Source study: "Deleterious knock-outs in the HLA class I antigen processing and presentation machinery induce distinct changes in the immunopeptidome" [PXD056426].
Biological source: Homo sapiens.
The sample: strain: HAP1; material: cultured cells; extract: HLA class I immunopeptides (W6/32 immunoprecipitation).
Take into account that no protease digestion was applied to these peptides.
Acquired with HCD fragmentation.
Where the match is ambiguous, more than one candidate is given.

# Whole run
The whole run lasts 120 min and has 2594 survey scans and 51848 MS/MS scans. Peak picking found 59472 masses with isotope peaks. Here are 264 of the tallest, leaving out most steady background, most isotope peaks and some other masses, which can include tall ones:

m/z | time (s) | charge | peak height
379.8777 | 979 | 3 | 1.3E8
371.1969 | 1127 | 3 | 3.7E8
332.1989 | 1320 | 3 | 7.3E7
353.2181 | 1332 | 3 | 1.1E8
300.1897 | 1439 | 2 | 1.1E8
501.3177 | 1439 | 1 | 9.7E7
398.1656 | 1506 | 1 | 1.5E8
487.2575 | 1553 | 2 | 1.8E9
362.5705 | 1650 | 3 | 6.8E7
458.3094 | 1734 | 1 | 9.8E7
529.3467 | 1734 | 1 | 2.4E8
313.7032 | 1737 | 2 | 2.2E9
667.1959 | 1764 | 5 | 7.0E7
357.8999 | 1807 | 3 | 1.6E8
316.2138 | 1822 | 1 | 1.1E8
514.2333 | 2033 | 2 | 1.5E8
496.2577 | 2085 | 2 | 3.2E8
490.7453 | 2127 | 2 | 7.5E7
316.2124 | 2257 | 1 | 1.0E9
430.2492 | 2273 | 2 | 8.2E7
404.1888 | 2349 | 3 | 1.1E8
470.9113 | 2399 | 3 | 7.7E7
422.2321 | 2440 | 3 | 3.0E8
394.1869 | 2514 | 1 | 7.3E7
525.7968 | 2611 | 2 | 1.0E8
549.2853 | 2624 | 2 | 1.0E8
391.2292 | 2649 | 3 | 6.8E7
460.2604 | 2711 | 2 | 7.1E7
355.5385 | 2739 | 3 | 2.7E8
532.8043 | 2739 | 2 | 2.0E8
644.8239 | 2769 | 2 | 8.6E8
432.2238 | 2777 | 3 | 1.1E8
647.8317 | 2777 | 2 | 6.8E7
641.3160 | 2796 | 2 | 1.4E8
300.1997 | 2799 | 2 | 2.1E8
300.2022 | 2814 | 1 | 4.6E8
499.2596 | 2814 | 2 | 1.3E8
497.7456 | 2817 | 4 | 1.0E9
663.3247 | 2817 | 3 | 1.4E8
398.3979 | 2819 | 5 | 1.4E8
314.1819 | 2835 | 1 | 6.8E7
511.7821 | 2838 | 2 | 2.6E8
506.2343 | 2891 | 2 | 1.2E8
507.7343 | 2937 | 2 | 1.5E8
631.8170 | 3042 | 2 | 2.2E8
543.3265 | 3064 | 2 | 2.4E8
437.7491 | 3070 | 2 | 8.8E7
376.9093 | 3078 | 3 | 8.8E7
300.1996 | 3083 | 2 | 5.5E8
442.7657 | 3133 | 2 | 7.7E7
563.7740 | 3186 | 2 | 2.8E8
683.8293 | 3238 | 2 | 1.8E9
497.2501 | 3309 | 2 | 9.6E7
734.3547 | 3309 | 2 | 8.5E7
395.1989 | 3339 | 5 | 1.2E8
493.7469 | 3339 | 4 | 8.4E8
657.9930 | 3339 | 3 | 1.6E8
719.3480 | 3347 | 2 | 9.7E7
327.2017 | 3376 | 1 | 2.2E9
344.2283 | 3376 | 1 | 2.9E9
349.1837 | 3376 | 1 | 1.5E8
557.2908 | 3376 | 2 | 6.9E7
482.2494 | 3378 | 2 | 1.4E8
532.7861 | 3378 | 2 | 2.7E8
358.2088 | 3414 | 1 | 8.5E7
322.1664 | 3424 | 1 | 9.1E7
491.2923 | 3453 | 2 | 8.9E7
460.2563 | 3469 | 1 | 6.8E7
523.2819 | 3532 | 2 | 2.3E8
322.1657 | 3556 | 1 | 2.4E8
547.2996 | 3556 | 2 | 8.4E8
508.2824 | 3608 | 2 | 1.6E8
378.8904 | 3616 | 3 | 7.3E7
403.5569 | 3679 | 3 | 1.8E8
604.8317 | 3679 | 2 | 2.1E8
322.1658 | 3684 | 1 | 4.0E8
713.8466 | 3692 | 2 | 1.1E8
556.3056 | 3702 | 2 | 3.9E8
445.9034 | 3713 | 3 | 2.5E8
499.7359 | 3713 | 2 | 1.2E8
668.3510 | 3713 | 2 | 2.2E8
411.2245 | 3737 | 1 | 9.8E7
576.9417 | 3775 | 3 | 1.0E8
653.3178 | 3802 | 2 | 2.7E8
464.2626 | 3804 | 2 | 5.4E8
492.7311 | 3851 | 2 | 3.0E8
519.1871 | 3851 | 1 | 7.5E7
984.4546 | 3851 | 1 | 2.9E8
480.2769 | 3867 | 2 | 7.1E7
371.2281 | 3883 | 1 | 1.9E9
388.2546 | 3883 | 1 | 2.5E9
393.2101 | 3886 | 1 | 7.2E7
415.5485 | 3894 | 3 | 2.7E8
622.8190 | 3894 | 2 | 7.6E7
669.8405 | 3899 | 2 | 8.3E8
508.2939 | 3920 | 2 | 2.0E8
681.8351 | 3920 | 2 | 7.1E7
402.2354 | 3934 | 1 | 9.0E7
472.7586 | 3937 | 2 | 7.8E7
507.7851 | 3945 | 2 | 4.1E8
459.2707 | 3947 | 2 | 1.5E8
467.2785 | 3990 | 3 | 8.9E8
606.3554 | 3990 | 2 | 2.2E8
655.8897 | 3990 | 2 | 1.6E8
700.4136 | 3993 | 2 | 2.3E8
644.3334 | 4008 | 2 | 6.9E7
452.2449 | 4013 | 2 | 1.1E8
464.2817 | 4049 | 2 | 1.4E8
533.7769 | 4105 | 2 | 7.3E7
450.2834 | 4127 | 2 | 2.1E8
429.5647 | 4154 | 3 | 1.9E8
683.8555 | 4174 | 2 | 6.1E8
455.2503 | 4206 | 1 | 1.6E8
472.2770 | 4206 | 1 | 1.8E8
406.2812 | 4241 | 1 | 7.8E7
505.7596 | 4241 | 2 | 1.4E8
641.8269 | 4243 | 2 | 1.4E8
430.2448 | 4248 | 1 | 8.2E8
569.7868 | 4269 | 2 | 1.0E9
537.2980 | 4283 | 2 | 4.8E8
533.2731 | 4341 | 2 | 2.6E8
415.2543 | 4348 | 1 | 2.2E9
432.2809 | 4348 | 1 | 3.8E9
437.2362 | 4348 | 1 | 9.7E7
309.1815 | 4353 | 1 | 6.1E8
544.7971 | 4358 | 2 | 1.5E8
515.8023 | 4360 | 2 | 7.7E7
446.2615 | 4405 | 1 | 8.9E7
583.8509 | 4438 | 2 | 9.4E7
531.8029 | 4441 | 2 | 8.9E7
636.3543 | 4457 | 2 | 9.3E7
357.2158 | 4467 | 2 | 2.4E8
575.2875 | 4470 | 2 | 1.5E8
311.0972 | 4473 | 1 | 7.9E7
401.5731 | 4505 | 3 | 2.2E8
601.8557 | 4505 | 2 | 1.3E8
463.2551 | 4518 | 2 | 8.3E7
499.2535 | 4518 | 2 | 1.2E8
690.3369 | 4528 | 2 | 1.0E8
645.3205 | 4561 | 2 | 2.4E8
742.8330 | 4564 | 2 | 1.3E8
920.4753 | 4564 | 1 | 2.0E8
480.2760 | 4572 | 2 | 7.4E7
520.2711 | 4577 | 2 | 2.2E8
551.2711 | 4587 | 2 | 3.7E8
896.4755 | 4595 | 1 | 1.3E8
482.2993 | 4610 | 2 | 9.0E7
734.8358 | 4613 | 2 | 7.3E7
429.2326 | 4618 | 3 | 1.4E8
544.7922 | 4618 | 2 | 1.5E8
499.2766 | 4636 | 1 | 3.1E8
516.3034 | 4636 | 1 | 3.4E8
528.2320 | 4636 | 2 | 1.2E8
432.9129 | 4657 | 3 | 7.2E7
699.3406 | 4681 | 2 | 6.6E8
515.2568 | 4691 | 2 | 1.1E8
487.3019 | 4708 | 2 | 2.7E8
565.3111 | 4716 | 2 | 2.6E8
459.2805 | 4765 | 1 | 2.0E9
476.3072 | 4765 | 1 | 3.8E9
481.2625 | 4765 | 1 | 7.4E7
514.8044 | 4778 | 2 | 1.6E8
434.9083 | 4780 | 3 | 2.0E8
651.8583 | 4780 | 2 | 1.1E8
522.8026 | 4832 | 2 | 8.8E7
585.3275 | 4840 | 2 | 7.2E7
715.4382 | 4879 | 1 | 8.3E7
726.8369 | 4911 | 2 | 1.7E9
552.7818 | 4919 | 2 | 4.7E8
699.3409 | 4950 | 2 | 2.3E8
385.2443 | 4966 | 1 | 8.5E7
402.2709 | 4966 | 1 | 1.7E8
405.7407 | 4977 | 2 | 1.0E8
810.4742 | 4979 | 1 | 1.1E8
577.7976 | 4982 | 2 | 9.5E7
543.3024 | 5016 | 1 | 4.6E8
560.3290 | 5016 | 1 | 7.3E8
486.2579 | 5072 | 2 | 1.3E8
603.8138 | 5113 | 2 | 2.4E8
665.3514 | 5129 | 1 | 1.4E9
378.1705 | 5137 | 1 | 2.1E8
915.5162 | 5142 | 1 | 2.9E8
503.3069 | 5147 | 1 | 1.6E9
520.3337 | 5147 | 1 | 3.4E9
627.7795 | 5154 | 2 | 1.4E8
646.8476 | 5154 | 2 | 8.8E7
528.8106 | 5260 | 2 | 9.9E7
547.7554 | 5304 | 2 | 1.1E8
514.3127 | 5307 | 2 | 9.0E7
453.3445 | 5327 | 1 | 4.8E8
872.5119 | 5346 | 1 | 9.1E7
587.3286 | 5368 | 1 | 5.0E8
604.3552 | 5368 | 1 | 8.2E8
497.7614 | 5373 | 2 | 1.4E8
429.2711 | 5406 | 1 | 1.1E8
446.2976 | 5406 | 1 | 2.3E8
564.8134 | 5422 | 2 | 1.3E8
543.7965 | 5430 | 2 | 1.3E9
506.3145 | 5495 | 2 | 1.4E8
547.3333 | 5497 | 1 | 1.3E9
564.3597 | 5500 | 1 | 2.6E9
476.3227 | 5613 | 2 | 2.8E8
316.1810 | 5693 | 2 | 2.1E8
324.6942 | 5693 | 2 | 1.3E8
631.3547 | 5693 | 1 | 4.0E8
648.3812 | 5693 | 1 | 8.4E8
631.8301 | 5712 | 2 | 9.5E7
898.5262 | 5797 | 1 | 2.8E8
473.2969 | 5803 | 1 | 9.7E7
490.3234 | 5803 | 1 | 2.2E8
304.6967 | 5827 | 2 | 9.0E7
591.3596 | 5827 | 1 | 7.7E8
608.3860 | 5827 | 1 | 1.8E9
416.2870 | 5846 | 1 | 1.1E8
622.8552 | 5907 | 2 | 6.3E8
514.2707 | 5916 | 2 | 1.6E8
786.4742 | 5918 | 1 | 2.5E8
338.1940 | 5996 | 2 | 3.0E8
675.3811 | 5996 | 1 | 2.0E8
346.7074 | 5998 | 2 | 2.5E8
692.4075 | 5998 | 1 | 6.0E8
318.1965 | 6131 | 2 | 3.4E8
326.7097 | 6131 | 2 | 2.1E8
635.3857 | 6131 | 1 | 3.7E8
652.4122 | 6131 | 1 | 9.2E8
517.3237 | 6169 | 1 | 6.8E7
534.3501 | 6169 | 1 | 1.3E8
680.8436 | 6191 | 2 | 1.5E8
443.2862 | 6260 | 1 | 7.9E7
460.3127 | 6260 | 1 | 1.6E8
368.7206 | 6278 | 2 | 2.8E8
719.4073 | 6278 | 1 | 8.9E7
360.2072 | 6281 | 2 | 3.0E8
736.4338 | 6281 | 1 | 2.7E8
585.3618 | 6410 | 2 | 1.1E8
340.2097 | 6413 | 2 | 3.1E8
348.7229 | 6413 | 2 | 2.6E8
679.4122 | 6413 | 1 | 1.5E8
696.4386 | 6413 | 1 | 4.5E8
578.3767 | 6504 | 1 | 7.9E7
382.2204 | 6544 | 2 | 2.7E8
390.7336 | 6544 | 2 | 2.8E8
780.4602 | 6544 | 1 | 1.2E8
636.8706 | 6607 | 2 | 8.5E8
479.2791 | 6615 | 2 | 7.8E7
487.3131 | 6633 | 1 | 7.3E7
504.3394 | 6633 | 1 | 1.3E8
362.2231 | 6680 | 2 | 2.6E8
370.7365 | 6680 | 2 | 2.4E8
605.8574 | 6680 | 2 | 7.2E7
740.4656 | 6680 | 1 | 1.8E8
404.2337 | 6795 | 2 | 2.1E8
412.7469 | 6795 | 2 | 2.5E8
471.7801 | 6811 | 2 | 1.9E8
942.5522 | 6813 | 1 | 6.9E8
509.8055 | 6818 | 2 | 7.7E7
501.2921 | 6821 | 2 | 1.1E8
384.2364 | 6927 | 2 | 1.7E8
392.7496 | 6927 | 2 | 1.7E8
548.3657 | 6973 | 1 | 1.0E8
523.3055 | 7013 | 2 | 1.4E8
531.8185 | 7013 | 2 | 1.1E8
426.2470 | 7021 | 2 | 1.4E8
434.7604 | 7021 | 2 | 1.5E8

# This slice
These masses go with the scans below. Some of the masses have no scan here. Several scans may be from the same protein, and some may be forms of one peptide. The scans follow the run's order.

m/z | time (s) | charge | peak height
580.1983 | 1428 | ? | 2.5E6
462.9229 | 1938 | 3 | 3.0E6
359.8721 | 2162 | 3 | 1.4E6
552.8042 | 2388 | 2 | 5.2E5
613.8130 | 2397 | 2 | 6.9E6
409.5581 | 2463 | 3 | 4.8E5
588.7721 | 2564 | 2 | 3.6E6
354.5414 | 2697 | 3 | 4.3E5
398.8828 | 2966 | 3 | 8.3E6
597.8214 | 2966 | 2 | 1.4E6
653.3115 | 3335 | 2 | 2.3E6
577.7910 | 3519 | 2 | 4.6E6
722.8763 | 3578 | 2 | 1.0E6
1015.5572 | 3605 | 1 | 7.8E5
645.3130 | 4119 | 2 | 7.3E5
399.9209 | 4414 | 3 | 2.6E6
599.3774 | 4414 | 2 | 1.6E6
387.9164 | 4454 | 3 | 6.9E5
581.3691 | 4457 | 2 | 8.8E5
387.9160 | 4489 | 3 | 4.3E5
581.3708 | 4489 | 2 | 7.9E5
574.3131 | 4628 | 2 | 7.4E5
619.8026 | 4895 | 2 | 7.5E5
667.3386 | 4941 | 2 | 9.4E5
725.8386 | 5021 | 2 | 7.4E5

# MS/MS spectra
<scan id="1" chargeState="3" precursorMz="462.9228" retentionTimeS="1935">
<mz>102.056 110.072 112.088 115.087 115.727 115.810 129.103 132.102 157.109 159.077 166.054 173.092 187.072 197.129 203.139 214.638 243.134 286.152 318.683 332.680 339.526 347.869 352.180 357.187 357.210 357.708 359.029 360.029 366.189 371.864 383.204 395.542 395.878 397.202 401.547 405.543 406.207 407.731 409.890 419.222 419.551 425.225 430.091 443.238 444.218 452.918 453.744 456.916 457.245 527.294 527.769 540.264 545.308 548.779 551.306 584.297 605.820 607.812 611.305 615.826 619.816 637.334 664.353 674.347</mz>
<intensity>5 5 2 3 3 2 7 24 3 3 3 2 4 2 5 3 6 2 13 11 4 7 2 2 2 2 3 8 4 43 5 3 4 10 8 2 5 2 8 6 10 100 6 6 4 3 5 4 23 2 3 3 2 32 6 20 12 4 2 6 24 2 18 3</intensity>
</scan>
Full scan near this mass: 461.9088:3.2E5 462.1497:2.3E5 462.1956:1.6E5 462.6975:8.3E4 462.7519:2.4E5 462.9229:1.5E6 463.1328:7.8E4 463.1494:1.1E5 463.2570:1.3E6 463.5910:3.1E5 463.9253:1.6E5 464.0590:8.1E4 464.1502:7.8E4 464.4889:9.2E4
Annotated peaks:
102.056: immonium E
112.088: immonium R-NH3
132.102: y1
203.139: y2
286.152: b2
357.187: b3
357.210: b6++
444.218: b4
456.916: precursor-H2O+++
457.245: precursor-NH3+++
527.294: y5-H2O
545.308: y5
548.779: b9-NH3++
551.306: y10++
584.297: b10-NH3++
615.826: y11++
619.816: b11-NH3++
674.347: y6
Peptide matches:
#1 REASLRERDAAL, very high

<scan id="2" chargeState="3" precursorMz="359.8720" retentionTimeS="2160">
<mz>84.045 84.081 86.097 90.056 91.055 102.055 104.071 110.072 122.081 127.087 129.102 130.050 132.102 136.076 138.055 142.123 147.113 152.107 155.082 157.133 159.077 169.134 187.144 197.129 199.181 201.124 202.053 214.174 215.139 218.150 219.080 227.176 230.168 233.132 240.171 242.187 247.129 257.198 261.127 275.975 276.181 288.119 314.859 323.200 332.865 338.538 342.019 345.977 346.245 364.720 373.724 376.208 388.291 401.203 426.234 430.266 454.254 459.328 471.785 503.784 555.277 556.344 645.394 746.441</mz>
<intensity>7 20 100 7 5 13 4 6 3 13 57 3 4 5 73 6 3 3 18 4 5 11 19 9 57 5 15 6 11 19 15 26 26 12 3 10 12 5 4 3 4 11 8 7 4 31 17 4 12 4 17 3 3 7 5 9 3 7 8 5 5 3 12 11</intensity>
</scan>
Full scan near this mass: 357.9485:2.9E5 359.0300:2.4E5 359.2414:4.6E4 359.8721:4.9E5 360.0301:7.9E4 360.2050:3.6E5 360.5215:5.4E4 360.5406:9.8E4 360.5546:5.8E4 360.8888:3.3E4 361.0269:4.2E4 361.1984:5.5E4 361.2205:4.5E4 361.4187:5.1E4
Annotated peaks:
84.045: immonium E-H2O
84.081: immonium K-NH3
86.097: immonium L/I
90.056: y1
102.055: immonium E
155.082: b2-CH4SO
201.124: y2-NH3
218.150: y2
219.080: b2
230.168: y4++
288.119: int. TGE
323.200: y6++
338.538: precursor-CH4SO+++
346.245: y3
364.720: y7-H2O++
373.724: y7++
401.203: int. LTGE
426.234: b5-CH4SO
430.266: y8++
459.328: y4
471.785: y9-CH4SO++
503.784: y9++
555.277: b6-CH4SO
645.394: y6
746.441: y7
Peptide matches:
#1 AM(ox)LTGELKKA, very high

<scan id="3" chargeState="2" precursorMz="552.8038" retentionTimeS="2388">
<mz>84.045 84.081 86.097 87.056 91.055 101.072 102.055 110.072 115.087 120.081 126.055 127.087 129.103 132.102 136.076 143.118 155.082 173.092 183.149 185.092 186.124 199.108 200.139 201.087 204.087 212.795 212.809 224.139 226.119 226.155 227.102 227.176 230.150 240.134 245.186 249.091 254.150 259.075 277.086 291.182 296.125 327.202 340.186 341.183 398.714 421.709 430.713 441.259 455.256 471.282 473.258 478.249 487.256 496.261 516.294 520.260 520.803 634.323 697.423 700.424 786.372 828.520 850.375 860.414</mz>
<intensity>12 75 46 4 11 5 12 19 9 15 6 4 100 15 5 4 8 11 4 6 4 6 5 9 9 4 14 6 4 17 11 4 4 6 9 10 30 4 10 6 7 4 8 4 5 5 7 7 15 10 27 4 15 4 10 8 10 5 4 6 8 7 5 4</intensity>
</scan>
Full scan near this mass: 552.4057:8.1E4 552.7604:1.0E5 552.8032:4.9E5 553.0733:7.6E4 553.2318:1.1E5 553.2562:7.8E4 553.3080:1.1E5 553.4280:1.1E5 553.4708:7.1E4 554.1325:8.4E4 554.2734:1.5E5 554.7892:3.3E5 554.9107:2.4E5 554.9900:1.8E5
Annotated peaks:
84.045: immonium E-H2O
84.081: immonium K-NH3
86.097: immonium L/I
102.055: immonium E
132.102: y1
227.176: y2-H2O
245.186: y2
249.091: a2
259.075: b2-H2O
277.086: b2
327.202: int. TKP
340.186: int. PEI
341.183: b3-CH4SO
421.709: b7-H2O++
430.713: b7++
471.282: y4
478.249: b8-H2O++
487.256: b8++
520.803: precursor-CH4SO++
634.323: b5
700.424: y6
828.520: y7
860.414: b7
Peptide matches:
#1 M(ox)EKTKPEIL, very high

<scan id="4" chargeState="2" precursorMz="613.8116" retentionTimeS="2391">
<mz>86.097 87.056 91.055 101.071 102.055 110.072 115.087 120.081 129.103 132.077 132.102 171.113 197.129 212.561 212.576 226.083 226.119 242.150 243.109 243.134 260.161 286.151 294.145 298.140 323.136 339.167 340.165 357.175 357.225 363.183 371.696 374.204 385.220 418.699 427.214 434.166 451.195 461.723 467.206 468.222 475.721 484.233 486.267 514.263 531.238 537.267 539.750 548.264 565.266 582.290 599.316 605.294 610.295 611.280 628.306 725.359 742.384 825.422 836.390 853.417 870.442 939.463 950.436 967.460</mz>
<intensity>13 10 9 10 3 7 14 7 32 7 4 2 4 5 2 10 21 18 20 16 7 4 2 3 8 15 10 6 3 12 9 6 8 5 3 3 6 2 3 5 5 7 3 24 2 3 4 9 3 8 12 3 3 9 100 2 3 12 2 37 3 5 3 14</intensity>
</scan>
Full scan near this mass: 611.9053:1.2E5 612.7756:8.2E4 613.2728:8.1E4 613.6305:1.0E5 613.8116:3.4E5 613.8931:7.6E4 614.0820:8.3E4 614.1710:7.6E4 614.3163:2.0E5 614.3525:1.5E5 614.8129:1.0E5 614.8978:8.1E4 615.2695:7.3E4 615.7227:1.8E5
Annotated peaks:
86.097: immonium L/I
87.056: immonium N
101.071: immonium Q
102.055: immonium E
132.102: y1
226.119: int. PQ
242.150: y2-H2O
243.109: int. QN
243.134: y2-NH3
260.161: y2
286.151: b2
357.175: y3-NH3
357.225: a3
363.183: b6++
374.204: y3
385.220: b3
418.699: b7-NH3++
427.214: b7++
468.222: int. PQNQ
475.721: b8-NH3++
484.233: b8++
486.267: a4
514.263: b4
539.750: b9-NH3++
548.264: b9++
582.290: y5-NH3
599.316: y5
605.294: precursor-NH3++
610.295: b5-H2O
611.280: b5-NH3
628.306: b5
725.359: b6
825.422: a7
836.390: b7-NH3
853.417: b7
939.463: a8
950.436: b8-NH3
967.460: b8
Peptide matches:
#1 REVENPQNQL, very high

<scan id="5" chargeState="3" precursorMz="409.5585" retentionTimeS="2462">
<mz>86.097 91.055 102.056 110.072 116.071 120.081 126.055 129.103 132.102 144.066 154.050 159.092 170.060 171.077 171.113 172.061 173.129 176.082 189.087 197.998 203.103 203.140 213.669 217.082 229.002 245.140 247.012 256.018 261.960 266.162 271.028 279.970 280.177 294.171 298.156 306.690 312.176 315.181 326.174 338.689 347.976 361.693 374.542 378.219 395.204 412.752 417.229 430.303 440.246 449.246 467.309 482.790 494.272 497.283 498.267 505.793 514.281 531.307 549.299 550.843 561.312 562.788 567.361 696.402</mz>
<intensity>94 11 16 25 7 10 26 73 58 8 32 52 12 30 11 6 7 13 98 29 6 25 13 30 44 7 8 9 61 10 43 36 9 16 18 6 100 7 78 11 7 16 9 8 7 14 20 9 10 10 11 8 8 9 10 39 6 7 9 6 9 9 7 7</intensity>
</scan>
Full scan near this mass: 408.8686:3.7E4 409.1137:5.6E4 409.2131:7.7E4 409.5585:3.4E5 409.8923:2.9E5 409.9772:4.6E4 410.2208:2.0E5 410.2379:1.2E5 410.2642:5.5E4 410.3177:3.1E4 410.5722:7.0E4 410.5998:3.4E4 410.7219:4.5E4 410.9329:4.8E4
Annotated peaks:
86.097: immonium L/I
102.056: immonium E
110.072: immonium H
132.102: y1
159.092: immonium W
189.087: a2
203.140: y2
217.082: b2
395.204: int. KEH
412.752: y7++
430.303: y4
494.272: int. EHKV
497.283: y8-NH3++
505.793: y8++
561.312: y9-H2O++
567.361: y5
696.402: y6
Peptide matches:
#1 SEWKEHKVAL, very high

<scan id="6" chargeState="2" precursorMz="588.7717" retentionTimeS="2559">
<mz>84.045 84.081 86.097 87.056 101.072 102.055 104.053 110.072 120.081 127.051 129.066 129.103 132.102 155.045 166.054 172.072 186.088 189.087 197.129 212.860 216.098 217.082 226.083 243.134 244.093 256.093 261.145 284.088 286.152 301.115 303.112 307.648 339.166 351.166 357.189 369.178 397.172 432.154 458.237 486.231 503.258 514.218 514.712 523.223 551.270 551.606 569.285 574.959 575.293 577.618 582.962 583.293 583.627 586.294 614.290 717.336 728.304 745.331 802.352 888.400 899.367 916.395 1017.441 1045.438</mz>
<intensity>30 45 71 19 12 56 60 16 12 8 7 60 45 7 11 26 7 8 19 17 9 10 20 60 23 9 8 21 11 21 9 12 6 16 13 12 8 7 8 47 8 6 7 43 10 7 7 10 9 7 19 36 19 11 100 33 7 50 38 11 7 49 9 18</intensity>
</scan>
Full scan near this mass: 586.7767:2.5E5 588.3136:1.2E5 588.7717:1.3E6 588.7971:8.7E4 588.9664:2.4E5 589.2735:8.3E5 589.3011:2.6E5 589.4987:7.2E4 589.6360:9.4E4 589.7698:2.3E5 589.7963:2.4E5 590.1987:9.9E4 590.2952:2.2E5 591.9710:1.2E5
Annotated peaks:
84.045: immonium E-H2O
86.097: immonium L/I
87.056: immonium N
101.072: immonium Q
102.055: immonium E
104.053: immonium M
132.102: y1
172.072: int. GN
216.098: int. NE-CO
226.083: int. NE-H2O
243.134: y2-H2O
244.093: int. NE
261.145: y2
286.152: b2
301.115: int. GNE
303.112: int. MGN
307.648: b5++
357.189: b3
432.154: int. MGNE
458.237: a4
486.231: b4
514.218: b9-H2O++
514.712: b9-NH3++
523.223: b9++
586.294: a5
614.290: b5
717.336: a6
728.304: b6-NH3
745.331: b6
802.352: b7
888.400: a8
899.367: b8-NH3
916.395: b8
1017.441: a9
1045.438: b9
Peptide matches:
#1 REAEQMGNEL, very high

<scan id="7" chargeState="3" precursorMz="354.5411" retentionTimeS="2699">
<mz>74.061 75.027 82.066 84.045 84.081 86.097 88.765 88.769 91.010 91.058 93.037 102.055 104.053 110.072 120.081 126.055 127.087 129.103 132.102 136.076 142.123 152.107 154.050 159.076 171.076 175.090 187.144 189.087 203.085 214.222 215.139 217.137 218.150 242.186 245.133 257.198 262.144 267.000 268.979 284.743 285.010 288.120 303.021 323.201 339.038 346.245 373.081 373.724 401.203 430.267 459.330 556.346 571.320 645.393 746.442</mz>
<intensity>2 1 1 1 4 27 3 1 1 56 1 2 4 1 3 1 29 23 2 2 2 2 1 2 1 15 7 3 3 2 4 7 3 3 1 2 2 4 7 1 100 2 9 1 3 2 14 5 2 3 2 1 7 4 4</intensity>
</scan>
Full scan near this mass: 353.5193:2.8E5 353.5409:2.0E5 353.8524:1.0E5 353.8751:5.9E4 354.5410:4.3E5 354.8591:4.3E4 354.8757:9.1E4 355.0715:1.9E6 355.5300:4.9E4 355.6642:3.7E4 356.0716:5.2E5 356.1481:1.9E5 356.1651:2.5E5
Compared with scan 2, the neutral mass is about 15.99 Da lighter. Shared peaks include scan 2's y2, y3, y4, y6, y6++, y7, y7++ and y8++. Moved by the same mass: scan 2's b2 to 203.085.
Annotated peaks:
74.061: immonium T
84.045: immonium E-H2O
84.081: immonium K-NH3
86.097: immonium L/I
102.055: immonium E
104.053: immonium M
175.090: a2
203.085: b2
218.150: y2
323.201: y6++
346.245: y3
373.724: y7++
430.267: y8++
459.330: y4
645.393: y6
746.442: y7
Peptide matches:
#1 AMLTGELKKA, very high

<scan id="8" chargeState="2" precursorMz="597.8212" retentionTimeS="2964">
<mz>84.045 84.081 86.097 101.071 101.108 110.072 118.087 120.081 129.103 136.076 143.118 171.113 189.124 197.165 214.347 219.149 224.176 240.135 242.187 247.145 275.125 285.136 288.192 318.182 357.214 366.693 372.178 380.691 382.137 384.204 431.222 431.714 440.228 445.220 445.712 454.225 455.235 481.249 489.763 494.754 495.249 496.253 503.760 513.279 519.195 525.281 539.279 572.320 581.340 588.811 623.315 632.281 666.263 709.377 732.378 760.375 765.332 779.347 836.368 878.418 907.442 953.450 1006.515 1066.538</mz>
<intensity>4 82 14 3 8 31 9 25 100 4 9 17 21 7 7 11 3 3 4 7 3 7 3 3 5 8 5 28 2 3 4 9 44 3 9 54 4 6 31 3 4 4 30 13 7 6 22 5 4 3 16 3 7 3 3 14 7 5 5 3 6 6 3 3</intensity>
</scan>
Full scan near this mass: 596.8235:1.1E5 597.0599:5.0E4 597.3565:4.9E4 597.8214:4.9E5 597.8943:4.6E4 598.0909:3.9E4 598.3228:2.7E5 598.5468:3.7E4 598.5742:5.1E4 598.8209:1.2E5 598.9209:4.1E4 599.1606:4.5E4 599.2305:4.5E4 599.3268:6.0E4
Annotated peaks:
84.045: immonium E-H2O
84.081: immonium K-NH3
86.097: immonium L/I
101.108: a1
110.072: immonium H
118.087: y1
120.081: immonium F
171.113: y2-H2O
189.124: y2
219.149: int. FV-CO
224.176: b2-H2O
242.187: b2
247.145: int. FV
275.125: int. HH
285.136: int. HF
288.192: y3
318.182: int. FVA
357.214: b3
372.178: b6-NH3++
380.691: b6++
382.137: int. DEH
384.204: int. HFV
445.220: b7-H2O++
445.712: b7-NH3++
454.225: b7++
494.754: b8-H2O++
495.249: b8-NH3++
503.760: b8++
519.195: int. DEHH
539.279: b9++
572.320: y5
588.811: precursor-H2O++
623.315: b5
709.377: y6
732.378: a6
760.375: b6
907.442: b7
953.450: y8
1006.515: b8
1066.538: y9
Peptide matches:
#1 KIDEHHFVAV, very high

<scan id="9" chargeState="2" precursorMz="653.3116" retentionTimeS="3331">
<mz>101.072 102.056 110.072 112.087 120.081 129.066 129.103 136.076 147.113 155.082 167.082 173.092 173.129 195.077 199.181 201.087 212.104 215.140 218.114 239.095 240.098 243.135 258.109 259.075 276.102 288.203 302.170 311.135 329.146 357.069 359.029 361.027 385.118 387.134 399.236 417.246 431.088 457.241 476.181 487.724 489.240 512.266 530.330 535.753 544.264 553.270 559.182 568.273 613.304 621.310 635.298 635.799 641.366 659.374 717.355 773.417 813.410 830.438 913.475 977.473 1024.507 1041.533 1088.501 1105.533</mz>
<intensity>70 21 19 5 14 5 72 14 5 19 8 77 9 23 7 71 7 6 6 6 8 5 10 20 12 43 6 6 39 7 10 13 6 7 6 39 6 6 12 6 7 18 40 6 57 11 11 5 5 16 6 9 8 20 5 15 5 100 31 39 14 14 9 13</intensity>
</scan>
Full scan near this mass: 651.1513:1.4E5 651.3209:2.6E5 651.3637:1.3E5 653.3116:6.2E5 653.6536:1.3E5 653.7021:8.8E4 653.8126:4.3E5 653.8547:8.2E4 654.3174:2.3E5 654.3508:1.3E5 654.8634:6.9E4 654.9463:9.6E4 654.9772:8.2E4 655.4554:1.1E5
Annotated peaks:
101.072: immonium Q
102.056: immonium E
112.087: immonium R-NH3
173.092: a2
201.087: b2
215.140: int. EL-CO
240.098: int. EQ-H2O
243.135: int. EL
258.109: int. EQ
276.102: int. QM(ox)
288.203: y2
311.135: b3-H2O
329.146: b3
399.236: y3-H2O
417.246: y3
457.241: y8-CH4SO++
476.181: b4
489.240: y8++
530.330: y4
544.264: y9-H2O++
553.270: y9++
621.310: precursor-CH4SO++
641.366: y5-H2O
659.374: y5
773.417: y6
813.410: y7-NH3
830.438: y7
913.475: y8-CH4SO
977.473: y8
1041.533: y9-CH4SO
1088.501: y9-NH3
1105.533: y9
Peptide matches:
#1 AEQM(ox)GNELERL, very high

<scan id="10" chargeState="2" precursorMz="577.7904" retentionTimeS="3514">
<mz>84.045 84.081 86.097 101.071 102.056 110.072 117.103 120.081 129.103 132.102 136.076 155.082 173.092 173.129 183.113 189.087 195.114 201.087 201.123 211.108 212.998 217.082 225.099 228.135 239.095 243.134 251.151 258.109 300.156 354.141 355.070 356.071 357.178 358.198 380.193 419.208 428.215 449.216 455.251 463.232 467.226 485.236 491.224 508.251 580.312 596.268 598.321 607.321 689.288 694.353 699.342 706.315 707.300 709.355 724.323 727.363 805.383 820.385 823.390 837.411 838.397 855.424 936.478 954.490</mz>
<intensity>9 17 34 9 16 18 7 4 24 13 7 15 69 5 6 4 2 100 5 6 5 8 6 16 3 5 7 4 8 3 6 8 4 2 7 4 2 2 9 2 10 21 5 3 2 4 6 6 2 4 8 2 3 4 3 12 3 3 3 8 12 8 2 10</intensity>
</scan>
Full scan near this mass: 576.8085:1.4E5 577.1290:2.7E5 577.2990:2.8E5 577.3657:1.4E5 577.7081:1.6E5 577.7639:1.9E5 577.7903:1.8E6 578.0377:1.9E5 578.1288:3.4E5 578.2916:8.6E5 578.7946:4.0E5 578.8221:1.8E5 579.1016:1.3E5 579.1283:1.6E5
Annotated peaks:
84.045: immonium E-H2O
86.097: immonium L/I
101.071: immonium Q
102.056: immonium E
110.072: immonium H
132.102: y1
173.092: a2
189.087: int. SE-CO
201.087: b2
217.082: int. SE
225.099: int. HS
228.135: int. VQ
243.134: y2-H2O
251.151: int. LH
258.109: int. QE
300.156: b3
354.141: int. HSE
357.178: int. EVQ
380.193: int. ELH
419.208: y7-H2O++
428.215: b4
467.226: y4-H2O
485.236: y4
508.251: int. QELH
580.312: y5-H2O
598.321: y5
709.355: y6-H2O
727.363: y6
837.411: y7-H2O
838.397: y7-NH3
855.424: y7
936.478: y8-H2O
954.490: y8
Peptide matches:
#1 AEVQELHSEL, very high

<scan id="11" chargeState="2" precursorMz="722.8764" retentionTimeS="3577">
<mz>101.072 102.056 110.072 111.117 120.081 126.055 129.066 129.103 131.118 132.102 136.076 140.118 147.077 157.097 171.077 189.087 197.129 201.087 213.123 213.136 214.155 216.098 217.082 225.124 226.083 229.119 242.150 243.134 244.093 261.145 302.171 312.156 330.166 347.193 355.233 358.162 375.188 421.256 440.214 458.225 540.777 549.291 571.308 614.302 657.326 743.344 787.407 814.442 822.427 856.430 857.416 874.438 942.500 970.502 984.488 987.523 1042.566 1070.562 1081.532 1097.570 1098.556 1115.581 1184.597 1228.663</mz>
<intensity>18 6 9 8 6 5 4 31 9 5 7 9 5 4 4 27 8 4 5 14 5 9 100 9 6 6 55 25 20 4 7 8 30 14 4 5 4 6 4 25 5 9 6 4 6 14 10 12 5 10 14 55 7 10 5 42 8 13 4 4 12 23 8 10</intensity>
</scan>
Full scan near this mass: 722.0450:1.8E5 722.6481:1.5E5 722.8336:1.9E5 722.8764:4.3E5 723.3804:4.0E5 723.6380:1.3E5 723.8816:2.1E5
Annotated peaks:
101.072: immonium Q
102.056: immonium E
132.102: y1
189.087: a2
214.155: int. LQ-CO
216.098: int. NE-CO
217.082: b2
226.083: int. NE-H2O
242.150: int. LQ
243.134: y2-H2O
244.093: int. NE
261.145: y2
302.171: a3
312.156: b3-H2O
330.166: b3
355.233: int. LQI
358.162: y3-NH3
375.188: y3
440.214: b4-H2O
458.225: b4
549.291: y9-H2O++
571.308: b5
657.326: b11++
787.407: y6
814.442: b7
856.430: y7-H2O
857.416: y7-NH3
874.438: y7
942.500: b8
970.502: y8-NH3
987.523: y8
1042.566: a9
1070.562: b9
1097.570: y9-H2O
1098.556: y9-NH3
1115.581: y9
1184.597: b10
1228.663: y10
Peptide matches:
#1 SELQISRQQNEL, very high

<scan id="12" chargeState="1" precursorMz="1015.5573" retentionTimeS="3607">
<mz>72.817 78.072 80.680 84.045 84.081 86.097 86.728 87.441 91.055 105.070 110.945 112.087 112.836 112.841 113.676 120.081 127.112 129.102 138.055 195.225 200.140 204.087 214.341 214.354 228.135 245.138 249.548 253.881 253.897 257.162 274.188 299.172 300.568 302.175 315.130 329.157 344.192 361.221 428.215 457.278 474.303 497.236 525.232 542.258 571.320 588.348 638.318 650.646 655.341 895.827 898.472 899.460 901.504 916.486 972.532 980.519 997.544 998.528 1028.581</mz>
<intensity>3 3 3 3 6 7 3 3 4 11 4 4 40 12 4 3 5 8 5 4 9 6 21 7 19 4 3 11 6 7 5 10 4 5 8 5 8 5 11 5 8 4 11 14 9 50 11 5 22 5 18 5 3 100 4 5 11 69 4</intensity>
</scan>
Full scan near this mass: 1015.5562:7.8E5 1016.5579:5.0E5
Annotated peaks:
84.045: immonium E-H2O
86.097: immonium L/I
112.087: immonium R-NH3
200.140: a2
228.135: b2
274.188: y2
299.172: b3
315.130: int. AEN
361.221: y3
428.215: b4
457.278: y4-NH3
474.303: y4
525.232: b5-NH3
542.258: b5
571.320: y5-NH3
588.348: y5
638.318: b6-NH3
655.341: b6
898.472: b8
901.504: y8
997.544: precursor-H2O
998.528: precursor-NH3
Peptide matches:
#1 NLAENISRV, very high

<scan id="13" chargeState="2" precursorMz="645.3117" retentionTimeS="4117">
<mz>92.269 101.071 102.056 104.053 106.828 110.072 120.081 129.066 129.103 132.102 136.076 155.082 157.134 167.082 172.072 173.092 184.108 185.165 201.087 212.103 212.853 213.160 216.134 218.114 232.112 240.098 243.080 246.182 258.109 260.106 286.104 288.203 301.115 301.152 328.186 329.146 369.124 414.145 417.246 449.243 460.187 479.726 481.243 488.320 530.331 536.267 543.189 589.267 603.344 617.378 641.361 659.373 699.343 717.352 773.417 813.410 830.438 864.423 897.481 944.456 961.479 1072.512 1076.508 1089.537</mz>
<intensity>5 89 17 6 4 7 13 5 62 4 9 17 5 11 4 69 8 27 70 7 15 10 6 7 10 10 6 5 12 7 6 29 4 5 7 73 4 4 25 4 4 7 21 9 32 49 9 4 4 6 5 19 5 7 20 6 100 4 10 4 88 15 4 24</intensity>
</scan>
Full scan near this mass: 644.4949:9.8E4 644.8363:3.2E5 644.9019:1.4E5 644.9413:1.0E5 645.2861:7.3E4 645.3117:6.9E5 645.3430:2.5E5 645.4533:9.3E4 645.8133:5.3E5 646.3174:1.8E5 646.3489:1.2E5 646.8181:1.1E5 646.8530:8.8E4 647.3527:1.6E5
Against scan 9, this peptide measures about 16.00 Da lighter. Recurring here: that scan's b2, b3, y2, y3, y4, y5, y6 and y7. Moved by the same mass, divided by the ion's charge: that scan's b4 to 460.187, y8 to 961.479, y8++ to 481.243, y9 to 1089.537.
Annotated peaks:
101.071: immonium Q
102.056: immonium E
104.053: immonium M
132.102: y1
172.072: int. GN
173.092: a2
201.087: b2
232.112: int. QM-CO
240.098: int. EQ-H2O
258.109: int. EQ
260.106: int. QM
288.203: y2
301.115: int. GNE
301.152: a3
329.146: b3
417.246: y3
460.187: b4
481.243: y8++
530.331: y4
536.267: y9-H2O++
641.361: y5-H2O
659.373: y5
773.417: y6
813.410: y7-NH3
830.438: y7
944.456: y8-NH3
961.479: y8
1072.512: y9-NH3
1089.537: y9
Peptide matches:
#1 AEQMGNELERL, very high
Looks chimeric with: VLDPNM(ox)DLRTV (2+), giving b2 213.160, b3 328.186, y4 488.320, y5 603.344, y7 864.423, y9 1076.508

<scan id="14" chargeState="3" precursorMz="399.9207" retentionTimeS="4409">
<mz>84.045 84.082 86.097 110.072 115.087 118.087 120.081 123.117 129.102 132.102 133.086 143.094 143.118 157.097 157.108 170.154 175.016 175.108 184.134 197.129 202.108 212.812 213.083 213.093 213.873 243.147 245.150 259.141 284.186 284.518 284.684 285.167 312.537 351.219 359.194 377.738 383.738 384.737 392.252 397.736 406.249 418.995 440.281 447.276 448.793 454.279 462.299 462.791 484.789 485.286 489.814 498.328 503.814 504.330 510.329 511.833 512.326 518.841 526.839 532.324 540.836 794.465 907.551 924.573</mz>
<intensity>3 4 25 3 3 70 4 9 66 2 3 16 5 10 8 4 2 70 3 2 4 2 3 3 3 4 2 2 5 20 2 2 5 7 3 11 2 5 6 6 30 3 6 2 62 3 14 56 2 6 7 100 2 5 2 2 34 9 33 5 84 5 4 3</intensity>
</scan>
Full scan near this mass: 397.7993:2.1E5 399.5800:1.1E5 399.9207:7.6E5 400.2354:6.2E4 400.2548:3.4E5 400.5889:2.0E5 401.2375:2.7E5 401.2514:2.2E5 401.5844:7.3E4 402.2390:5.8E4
Annotated peaks:
84.045: immonium Q-NH3
86.097: immonium L/I
118.087: y1
157.097: y2-H2O
175.108: y2
243.147: b4++
285.167: b2
377.738: b6++
397.736: b7-NH3++
406.249: b7++
454.279: b8-NH3++
462.791: b8++
485.286: b4
503.814: b9-NH3++
512.326: b9++
532.324: b10-NH3++
540.836: b10++
794.465: b7-NH3
907.551: b8-NH3
924.573: b8
Peptide matches:
#1 RQISIRGIVGV, very high

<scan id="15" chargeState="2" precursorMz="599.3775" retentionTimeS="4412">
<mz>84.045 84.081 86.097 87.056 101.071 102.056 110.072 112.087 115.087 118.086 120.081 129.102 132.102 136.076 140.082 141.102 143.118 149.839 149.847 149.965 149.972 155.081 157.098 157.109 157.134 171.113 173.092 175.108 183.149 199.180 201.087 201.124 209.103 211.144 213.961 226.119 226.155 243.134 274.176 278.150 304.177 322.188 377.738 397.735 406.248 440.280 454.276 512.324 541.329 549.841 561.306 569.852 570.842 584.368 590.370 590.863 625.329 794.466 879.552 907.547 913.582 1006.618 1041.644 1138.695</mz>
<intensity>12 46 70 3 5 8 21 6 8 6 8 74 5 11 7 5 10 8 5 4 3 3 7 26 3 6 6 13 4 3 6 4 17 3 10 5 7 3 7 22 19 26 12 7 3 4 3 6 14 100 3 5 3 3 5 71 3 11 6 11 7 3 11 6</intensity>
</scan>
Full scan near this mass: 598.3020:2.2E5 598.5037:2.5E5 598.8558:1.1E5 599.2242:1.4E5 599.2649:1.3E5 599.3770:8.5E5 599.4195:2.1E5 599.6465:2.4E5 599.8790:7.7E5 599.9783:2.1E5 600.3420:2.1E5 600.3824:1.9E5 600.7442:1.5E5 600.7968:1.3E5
The same neutral mass as scan 14, at another charge and at about the same time. Shared peaks include scan 14's b6++, b7++, b9++, y1 and y2.
Annotated peaks:
84.045: immonium Q-NH3
86.097: immonium L/I
101.071: immonium Q
112.087: immonium R-NH3
118.086: y1
157.098: y2-H2O
175.108: y2
274.176: y3
377.738: b6++
397.735: b7-NH3++
406.248: b7++
454.276: b8-NH3++
512.324: b9++
590.370: precursor-H2O++
590.863: precursor-NH3++
794.466: b7-NH3
907.547: b8-NH3
913.582: y9
1006.618: b9-NH3
1041.644: y10
Peptide matches:
#1 RQISIRGIVGV, very high

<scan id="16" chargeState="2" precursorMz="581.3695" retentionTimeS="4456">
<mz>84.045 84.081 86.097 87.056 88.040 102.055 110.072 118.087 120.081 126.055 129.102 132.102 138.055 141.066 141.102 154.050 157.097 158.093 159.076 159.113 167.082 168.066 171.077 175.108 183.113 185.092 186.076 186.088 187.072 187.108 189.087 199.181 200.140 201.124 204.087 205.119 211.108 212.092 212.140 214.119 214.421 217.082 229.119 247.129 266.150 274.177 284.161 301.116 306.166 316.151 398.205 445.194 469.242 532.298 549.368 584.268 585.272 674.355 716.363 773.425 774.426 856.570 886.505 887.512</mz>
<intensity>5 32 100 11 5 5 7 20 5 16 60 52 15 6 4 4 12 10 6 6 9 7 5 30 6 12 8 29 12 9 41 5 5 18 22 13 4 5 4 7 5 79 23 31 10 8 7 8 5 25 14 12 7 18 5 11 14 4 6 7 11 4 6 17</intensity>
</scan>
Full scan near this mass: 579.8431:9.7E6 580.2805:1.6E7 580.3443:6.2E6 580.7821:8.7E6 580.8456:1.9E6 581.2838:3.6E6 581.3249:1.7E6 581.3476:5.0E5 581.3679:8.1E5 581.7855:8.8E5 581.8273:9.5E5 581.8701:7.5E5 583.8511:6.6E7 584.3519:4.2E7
Annotated peaks:
84.081: immonium K-NH3
86.097: immonium L/I
118.087: y1
187.108: y2-H2O
205.119: y2
212.140: b2-CH4SO
306.166: y3
549.368: precursor-CH4SO++
856.570: b7
Peptide matches:
#1 KM(ox)IIKLITSV, high

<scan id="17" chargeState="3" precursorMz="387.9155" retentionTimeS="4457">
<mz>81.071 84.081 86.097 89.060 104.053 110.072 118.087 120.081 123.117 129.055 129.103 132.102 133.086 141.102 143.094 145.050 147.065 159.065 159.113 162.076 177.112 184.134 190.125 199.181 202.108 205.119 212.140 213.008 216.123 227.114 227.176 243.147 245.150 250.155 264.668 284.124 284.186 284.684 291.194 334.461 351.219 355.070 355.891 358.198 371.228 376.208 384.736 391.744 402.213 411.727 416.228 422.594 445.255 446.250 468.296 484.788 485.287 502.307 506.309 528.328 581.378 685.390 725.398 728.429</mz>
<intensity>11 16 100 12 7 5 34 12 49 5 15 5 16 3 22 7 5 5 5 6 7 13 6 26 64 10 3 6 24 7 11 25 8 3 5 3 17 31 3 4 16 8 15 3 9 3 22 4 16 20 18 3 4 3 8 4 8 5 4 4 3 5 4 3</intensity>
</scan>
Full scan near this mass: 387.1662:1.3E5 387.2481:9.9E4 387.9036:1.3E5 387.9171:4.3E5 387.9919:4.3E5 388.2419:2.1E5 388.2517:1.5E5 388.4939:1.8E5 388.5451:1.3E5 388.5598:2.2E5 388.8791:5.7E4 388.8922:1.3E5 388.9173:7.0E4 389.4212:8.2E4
Annotated peaks:
84.081: immonium K-NH3
86.097: immonium L/I
104.053: immonium M
118.087: y1
205.119: y2
212.140: b2-CH4SO
243.147: b4-NH3++
485.287: b4-NH3
502.307: b4
Peptide matches:
#1 KM(ox)IIKLITSV, high

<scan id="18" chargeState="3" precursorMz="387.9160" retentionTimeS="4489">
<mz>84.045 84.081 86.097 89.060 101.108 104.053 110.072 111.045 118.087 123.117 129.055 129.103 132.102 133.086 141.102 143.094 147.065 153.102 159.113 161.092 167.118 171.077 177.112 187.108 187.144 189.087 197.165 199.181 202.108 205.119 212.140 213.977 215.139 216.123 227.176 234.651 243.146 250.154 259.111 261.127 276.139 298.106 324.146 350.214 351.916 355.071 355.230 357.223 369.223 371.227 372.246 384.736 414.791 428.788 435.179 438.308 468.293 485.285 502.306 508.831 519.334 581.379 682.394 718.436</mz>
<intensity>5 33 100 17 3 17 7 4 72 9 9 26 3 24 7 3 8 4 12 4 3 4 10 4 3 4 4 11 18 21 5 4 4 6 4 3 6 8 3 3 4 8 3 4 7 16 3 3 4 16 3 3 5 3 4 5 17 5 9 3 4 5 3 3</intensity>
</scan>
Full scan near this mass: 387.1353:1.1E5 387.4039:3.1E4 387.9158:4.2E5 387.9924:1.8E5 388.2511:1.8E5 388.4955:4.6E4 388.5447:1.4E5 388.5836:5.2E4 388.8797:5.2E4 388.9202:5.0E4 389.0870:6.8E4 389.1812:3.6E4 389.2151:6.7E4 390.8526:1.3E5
Same precursor as scan 17. The peaks in common include that scan's b4, y1 and y2.
Annotated peaks:
84.081: immonium K-NH3
86.097: immonium L/I
101.108: a1
104.053: immonium M
118.087: y1
187.108: y2-H2O
205.119: y2
212.140: b2-CH4SO
243.146: b4-NH3++
259.111: b2-NH3
276.139: b2
372.246: b6++
428.788: b7++
438.308: b4-CH4SO
502.306: b4
Peptide matches:
#1 KM(ox)IIKLITSV, very high

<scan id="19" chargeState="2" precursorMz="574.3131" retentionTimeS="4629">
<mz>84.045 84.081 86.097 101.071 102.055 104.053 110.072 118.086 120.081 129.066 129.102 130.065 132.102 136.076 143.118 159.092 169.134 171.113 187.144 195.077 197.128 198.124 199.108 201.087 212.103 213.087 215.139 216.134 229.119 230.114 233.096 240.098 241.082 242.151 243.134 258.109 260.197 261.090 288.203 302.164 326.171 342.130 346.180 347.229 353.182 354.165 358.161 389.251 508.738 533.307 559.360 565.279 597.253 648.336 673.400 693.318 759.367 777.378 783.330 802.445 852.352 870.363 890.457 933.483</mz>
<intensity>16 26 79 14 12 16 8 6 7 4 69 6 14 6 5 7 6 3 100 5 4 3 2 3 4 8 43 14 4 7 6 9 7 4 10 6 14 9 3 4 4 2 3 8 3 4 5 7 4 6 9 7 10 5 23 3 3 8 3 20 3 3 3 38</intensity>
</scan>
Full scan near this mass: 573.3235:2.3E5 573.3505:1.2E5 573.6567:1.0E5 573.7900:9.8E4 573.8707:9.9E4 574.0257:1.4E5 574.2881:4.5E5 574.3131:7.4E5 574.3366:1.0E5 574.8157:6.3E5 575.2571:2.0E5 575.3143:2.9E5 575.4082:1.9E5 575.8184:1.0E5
Annotated peaks:
84.045: immonium E-H2O
86.097: immonium L/I
102.055: immonium E
104.053: immonium M
132.102: y1
143.118: int. GI-CO
171.113: int. GI
187.144: a2
197.128: b2-H2O
215.139: b2
233.096: int. ME-CO
261.090: int. ME
288.203: y2
346.180: b3
389.251: y3
559.360: y5
673.400: y6
759.367: b7
802.445: y7
933.483: y8
Peptide matches:
#1 TLMENGITRL, very high
Looks chimeric with: QEIEDWSKL (2+), giving b2 258.109, y2 260.197, y3 347.229, y4 533.307, y5 648.336, y6 777.378, y7 890.457

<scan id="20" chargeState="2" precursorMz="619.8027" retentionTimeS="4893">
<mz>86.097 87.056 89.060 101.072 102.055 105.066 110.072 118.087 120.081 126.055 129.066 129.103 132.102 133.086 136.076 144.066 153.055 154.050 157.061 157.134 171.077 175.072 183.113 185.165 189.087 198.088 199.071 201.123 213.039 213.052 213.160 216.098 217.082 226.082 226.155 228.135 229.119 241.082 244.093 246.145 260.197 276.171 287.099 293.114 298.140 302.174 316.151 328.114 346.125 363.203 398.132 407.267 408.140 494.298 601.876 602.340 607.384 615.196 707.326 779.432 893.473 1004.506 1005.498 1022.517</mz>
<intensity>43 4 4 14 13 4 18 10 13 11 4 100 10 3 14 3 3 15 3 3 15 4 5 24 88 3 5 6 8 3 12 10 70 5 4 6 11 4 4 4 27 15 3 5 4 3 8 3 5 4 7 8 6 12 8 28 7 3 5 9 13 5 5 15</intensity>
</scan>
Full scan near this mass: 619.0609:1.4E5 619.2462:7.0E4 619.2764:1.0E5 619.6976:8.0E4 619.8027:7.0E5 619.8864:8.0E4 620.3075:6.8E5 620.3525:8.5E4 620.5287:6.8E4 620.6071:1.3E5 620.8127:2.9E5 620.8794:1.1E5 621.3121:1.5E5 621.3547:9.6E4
Annotated peaks:
86.097: immonium L/I
87.056: immonium N
102.055: immonium E
120.081: immonium F
132.102: y1
183.113: int. LS-H2O
189.087: a2
199.071: b2-H2O
201.123: int. LS
216.098: int. EN-CO
217.082: b2
226.082: int. EN-H2O
229.119: int. DL
244.093: int. EN
260.197: y2
276.171: int. FK
287.099: int. NGD
298.140: int. DLS-H2O
316.151: int. DLS
328.114: b3-H2O
346.125: b3
363.203: int. SFK
407.267: y3
494.298: y4
607.384: y5
615.196: b6-NH3
779.432: y7
893.473: y8
1004.506: y9-H2O
1005.498: y9-NH3
1022.517: y9
Peptide matches:
#1 SEENGDLSFKL, very high

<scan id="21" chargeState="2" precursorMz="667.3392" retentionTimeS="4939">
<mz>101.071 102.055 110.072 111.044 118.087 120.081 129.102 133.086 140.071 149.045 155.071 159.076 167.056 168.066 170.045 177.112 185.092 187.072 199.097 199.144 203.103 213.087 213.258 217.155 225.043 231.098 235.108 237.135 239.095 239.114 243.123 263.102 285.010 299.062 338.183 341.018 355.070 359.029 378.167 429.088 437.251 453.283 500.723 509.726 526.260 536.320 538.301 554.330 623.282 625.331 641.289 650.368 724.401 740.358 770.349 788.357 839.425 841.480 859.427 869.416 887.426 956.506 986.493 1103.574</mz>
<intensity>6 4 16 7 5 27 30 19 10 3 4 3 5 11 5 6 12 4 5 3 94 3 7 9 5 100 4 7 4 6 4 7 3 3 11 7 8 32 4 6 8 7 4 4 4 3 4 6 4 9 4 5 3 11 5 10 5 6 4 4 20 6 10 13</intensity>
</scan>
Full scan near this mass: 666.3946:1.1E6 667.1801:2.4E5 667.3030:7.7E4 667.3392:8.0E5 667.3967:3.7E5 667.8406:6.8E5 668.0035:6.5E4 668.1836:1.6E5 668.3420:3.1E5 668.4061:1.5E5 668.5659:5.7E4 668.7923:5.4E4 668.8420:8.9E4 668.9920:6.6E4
Annotated peaks:
102.055: immonium E
110.072: immonium H
118.087: y1
120.081: immonium F
199.144: y2-H2O
203.103: a2
213.087: b2-H2O
217.155: y2
231.098: b2
235.108: int. FD-CO
237.135: int. HV
239.114: int. TH
263.102: int. FD
338.183: int. VTH
378.167: b3
437.251: int. VTHV
453.283: y4
500.723: b9-H2O++
509.726: b9++
536.320: y5-H2O
554.330: y5
841.480: y8
956.506: y9
1103.574: y10
Peptide matches:
#1 TEFDSTVTHVVV, very high

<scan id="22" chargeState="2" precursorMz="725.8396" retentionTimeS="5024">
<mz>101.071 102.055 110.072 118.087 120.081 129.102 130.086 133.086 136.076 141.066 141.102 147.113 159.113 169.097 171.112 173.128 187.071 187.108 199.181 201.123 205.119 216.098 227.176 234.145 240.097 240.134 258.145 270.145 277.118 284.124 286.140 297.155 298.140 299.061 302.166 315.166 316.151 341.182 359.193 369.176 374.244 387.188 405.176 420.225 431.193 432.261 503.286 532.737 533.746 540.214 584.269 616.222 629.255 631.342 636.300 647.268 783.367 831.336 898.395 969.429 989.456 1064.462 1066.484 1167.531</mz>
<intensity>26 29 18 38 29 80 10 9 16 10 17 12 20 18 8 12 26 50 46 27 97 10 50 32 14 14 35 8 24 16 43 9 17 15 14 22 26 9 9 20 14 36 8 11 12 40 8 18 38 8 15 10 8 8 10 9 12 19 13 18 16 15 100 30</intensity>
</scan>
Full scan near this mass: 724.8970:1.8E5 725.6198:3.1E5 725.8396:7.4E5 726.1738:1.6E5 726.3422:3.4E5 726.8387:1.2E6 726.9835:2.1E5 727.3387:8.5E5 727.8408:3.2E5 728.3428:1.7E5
Annotated peaks:
101.071: immonium Q
102.055: immonium E
118.087: y1
120.081: immonium F
187.108: y2-H2O
199.181: a2
205.119: y2
227.176: b2
315.166: y3-H2O
316.151: y3-NH3
374.244: b3
405.176: int. FEQ
503.286: b4
631.342: b5
989.456: b8
Peptide matches:
#1 ILFEQDNEEQSV, very high

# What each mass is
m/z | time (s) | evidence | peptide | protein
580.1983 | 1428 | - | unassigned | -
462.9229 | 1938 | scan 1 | REASLRERDAAL | NUMA1
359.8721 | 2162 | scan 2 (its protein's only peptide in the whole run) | AM(ox)LTGELKKA | WARS1 (rests on one peptide)
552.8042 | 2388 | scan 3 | M(ox)EKTKPEIL | ZYG11B
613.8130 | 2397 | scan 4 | REVENPQNQL | SGCE
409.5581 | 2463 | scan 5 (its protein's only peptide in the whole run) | SEWKEHKVAL | POMK (rests on one peptide)
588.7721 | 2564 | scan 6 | REAEQMGNEL | NUMA1
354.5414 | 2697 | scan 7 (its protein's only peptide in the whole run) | AMLTGELKKA | WARS1 (rests on one peptide)
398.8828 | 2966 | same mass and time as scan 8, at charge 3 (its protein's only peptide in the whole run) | KIDEHHFVAV | AASDHPPT (rests on one peptide)
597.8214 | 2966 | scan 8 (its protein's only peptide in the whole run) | KIDEHHFVAV | AASDHPPT (rests on one peptide)
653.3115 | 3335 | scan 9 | AEQM(ox)GNELERL | NUMA1
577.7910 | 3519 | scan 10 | AEVQELHSEL | ZYG11B
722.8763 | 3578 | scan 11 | SELQISRQQNEL | NUMA1
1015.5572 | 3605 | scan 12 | NLAENISRV | PYGL (or a close relative)
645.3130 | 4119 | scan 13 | AEQMGNELERL | NUMA1
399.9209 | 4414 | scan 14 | RQISIRGIVGV | PYGL
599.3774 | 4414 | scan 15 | RQISIRGIVGV | PYGL
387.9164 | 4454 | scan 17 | KM(ox)IIKLITSV | PYGL
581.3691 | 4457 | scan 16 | KM(ox)IIKLITSV | PYGL
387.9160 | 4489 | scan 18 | KM(ox)IIKLITSV | PYGL
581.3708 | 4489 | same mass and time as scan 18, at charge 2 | KM(ox)IIKLITSV | PYGL
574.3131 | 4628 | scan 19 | TLMENGITRL | PIK3R4
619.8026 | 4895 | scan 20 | SEENGDLSFKL | NUMA1
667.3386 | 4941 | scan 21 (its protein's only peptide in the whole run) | TEFDSTVTHVVV | BARD1 (rests on one peptide)
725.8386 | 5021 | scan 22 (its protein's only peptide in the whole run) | ILFEQDNEEQSV | ACTR10 (rests on one peptide)

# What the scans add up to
- Scans 1, 6, 9, 11, 13 and 20: 5 peptides of Nuclear mitotic apparatus protein 1 (NUMA1, Q14980). These scans cover residues 317-327, 592-603, 863-874 and 972-984 of its 2115 residues.
- Scans 3 and 10: 2 peptides of Protein zyg-11 homolog B (ZYG11B, Q9C0D3). These scans cover residues 355-363 and 569-578 of its 744 residues.
- Scans 12, 14, 15, 16, 17 and 18: 3 peptides of Glycogen phosphorylase, liver form (PYGL, P06737). These scans cover residues 12-22, 271-279 and 618-627 of its 847 residues. 1 of the peptides could also come from a close relative.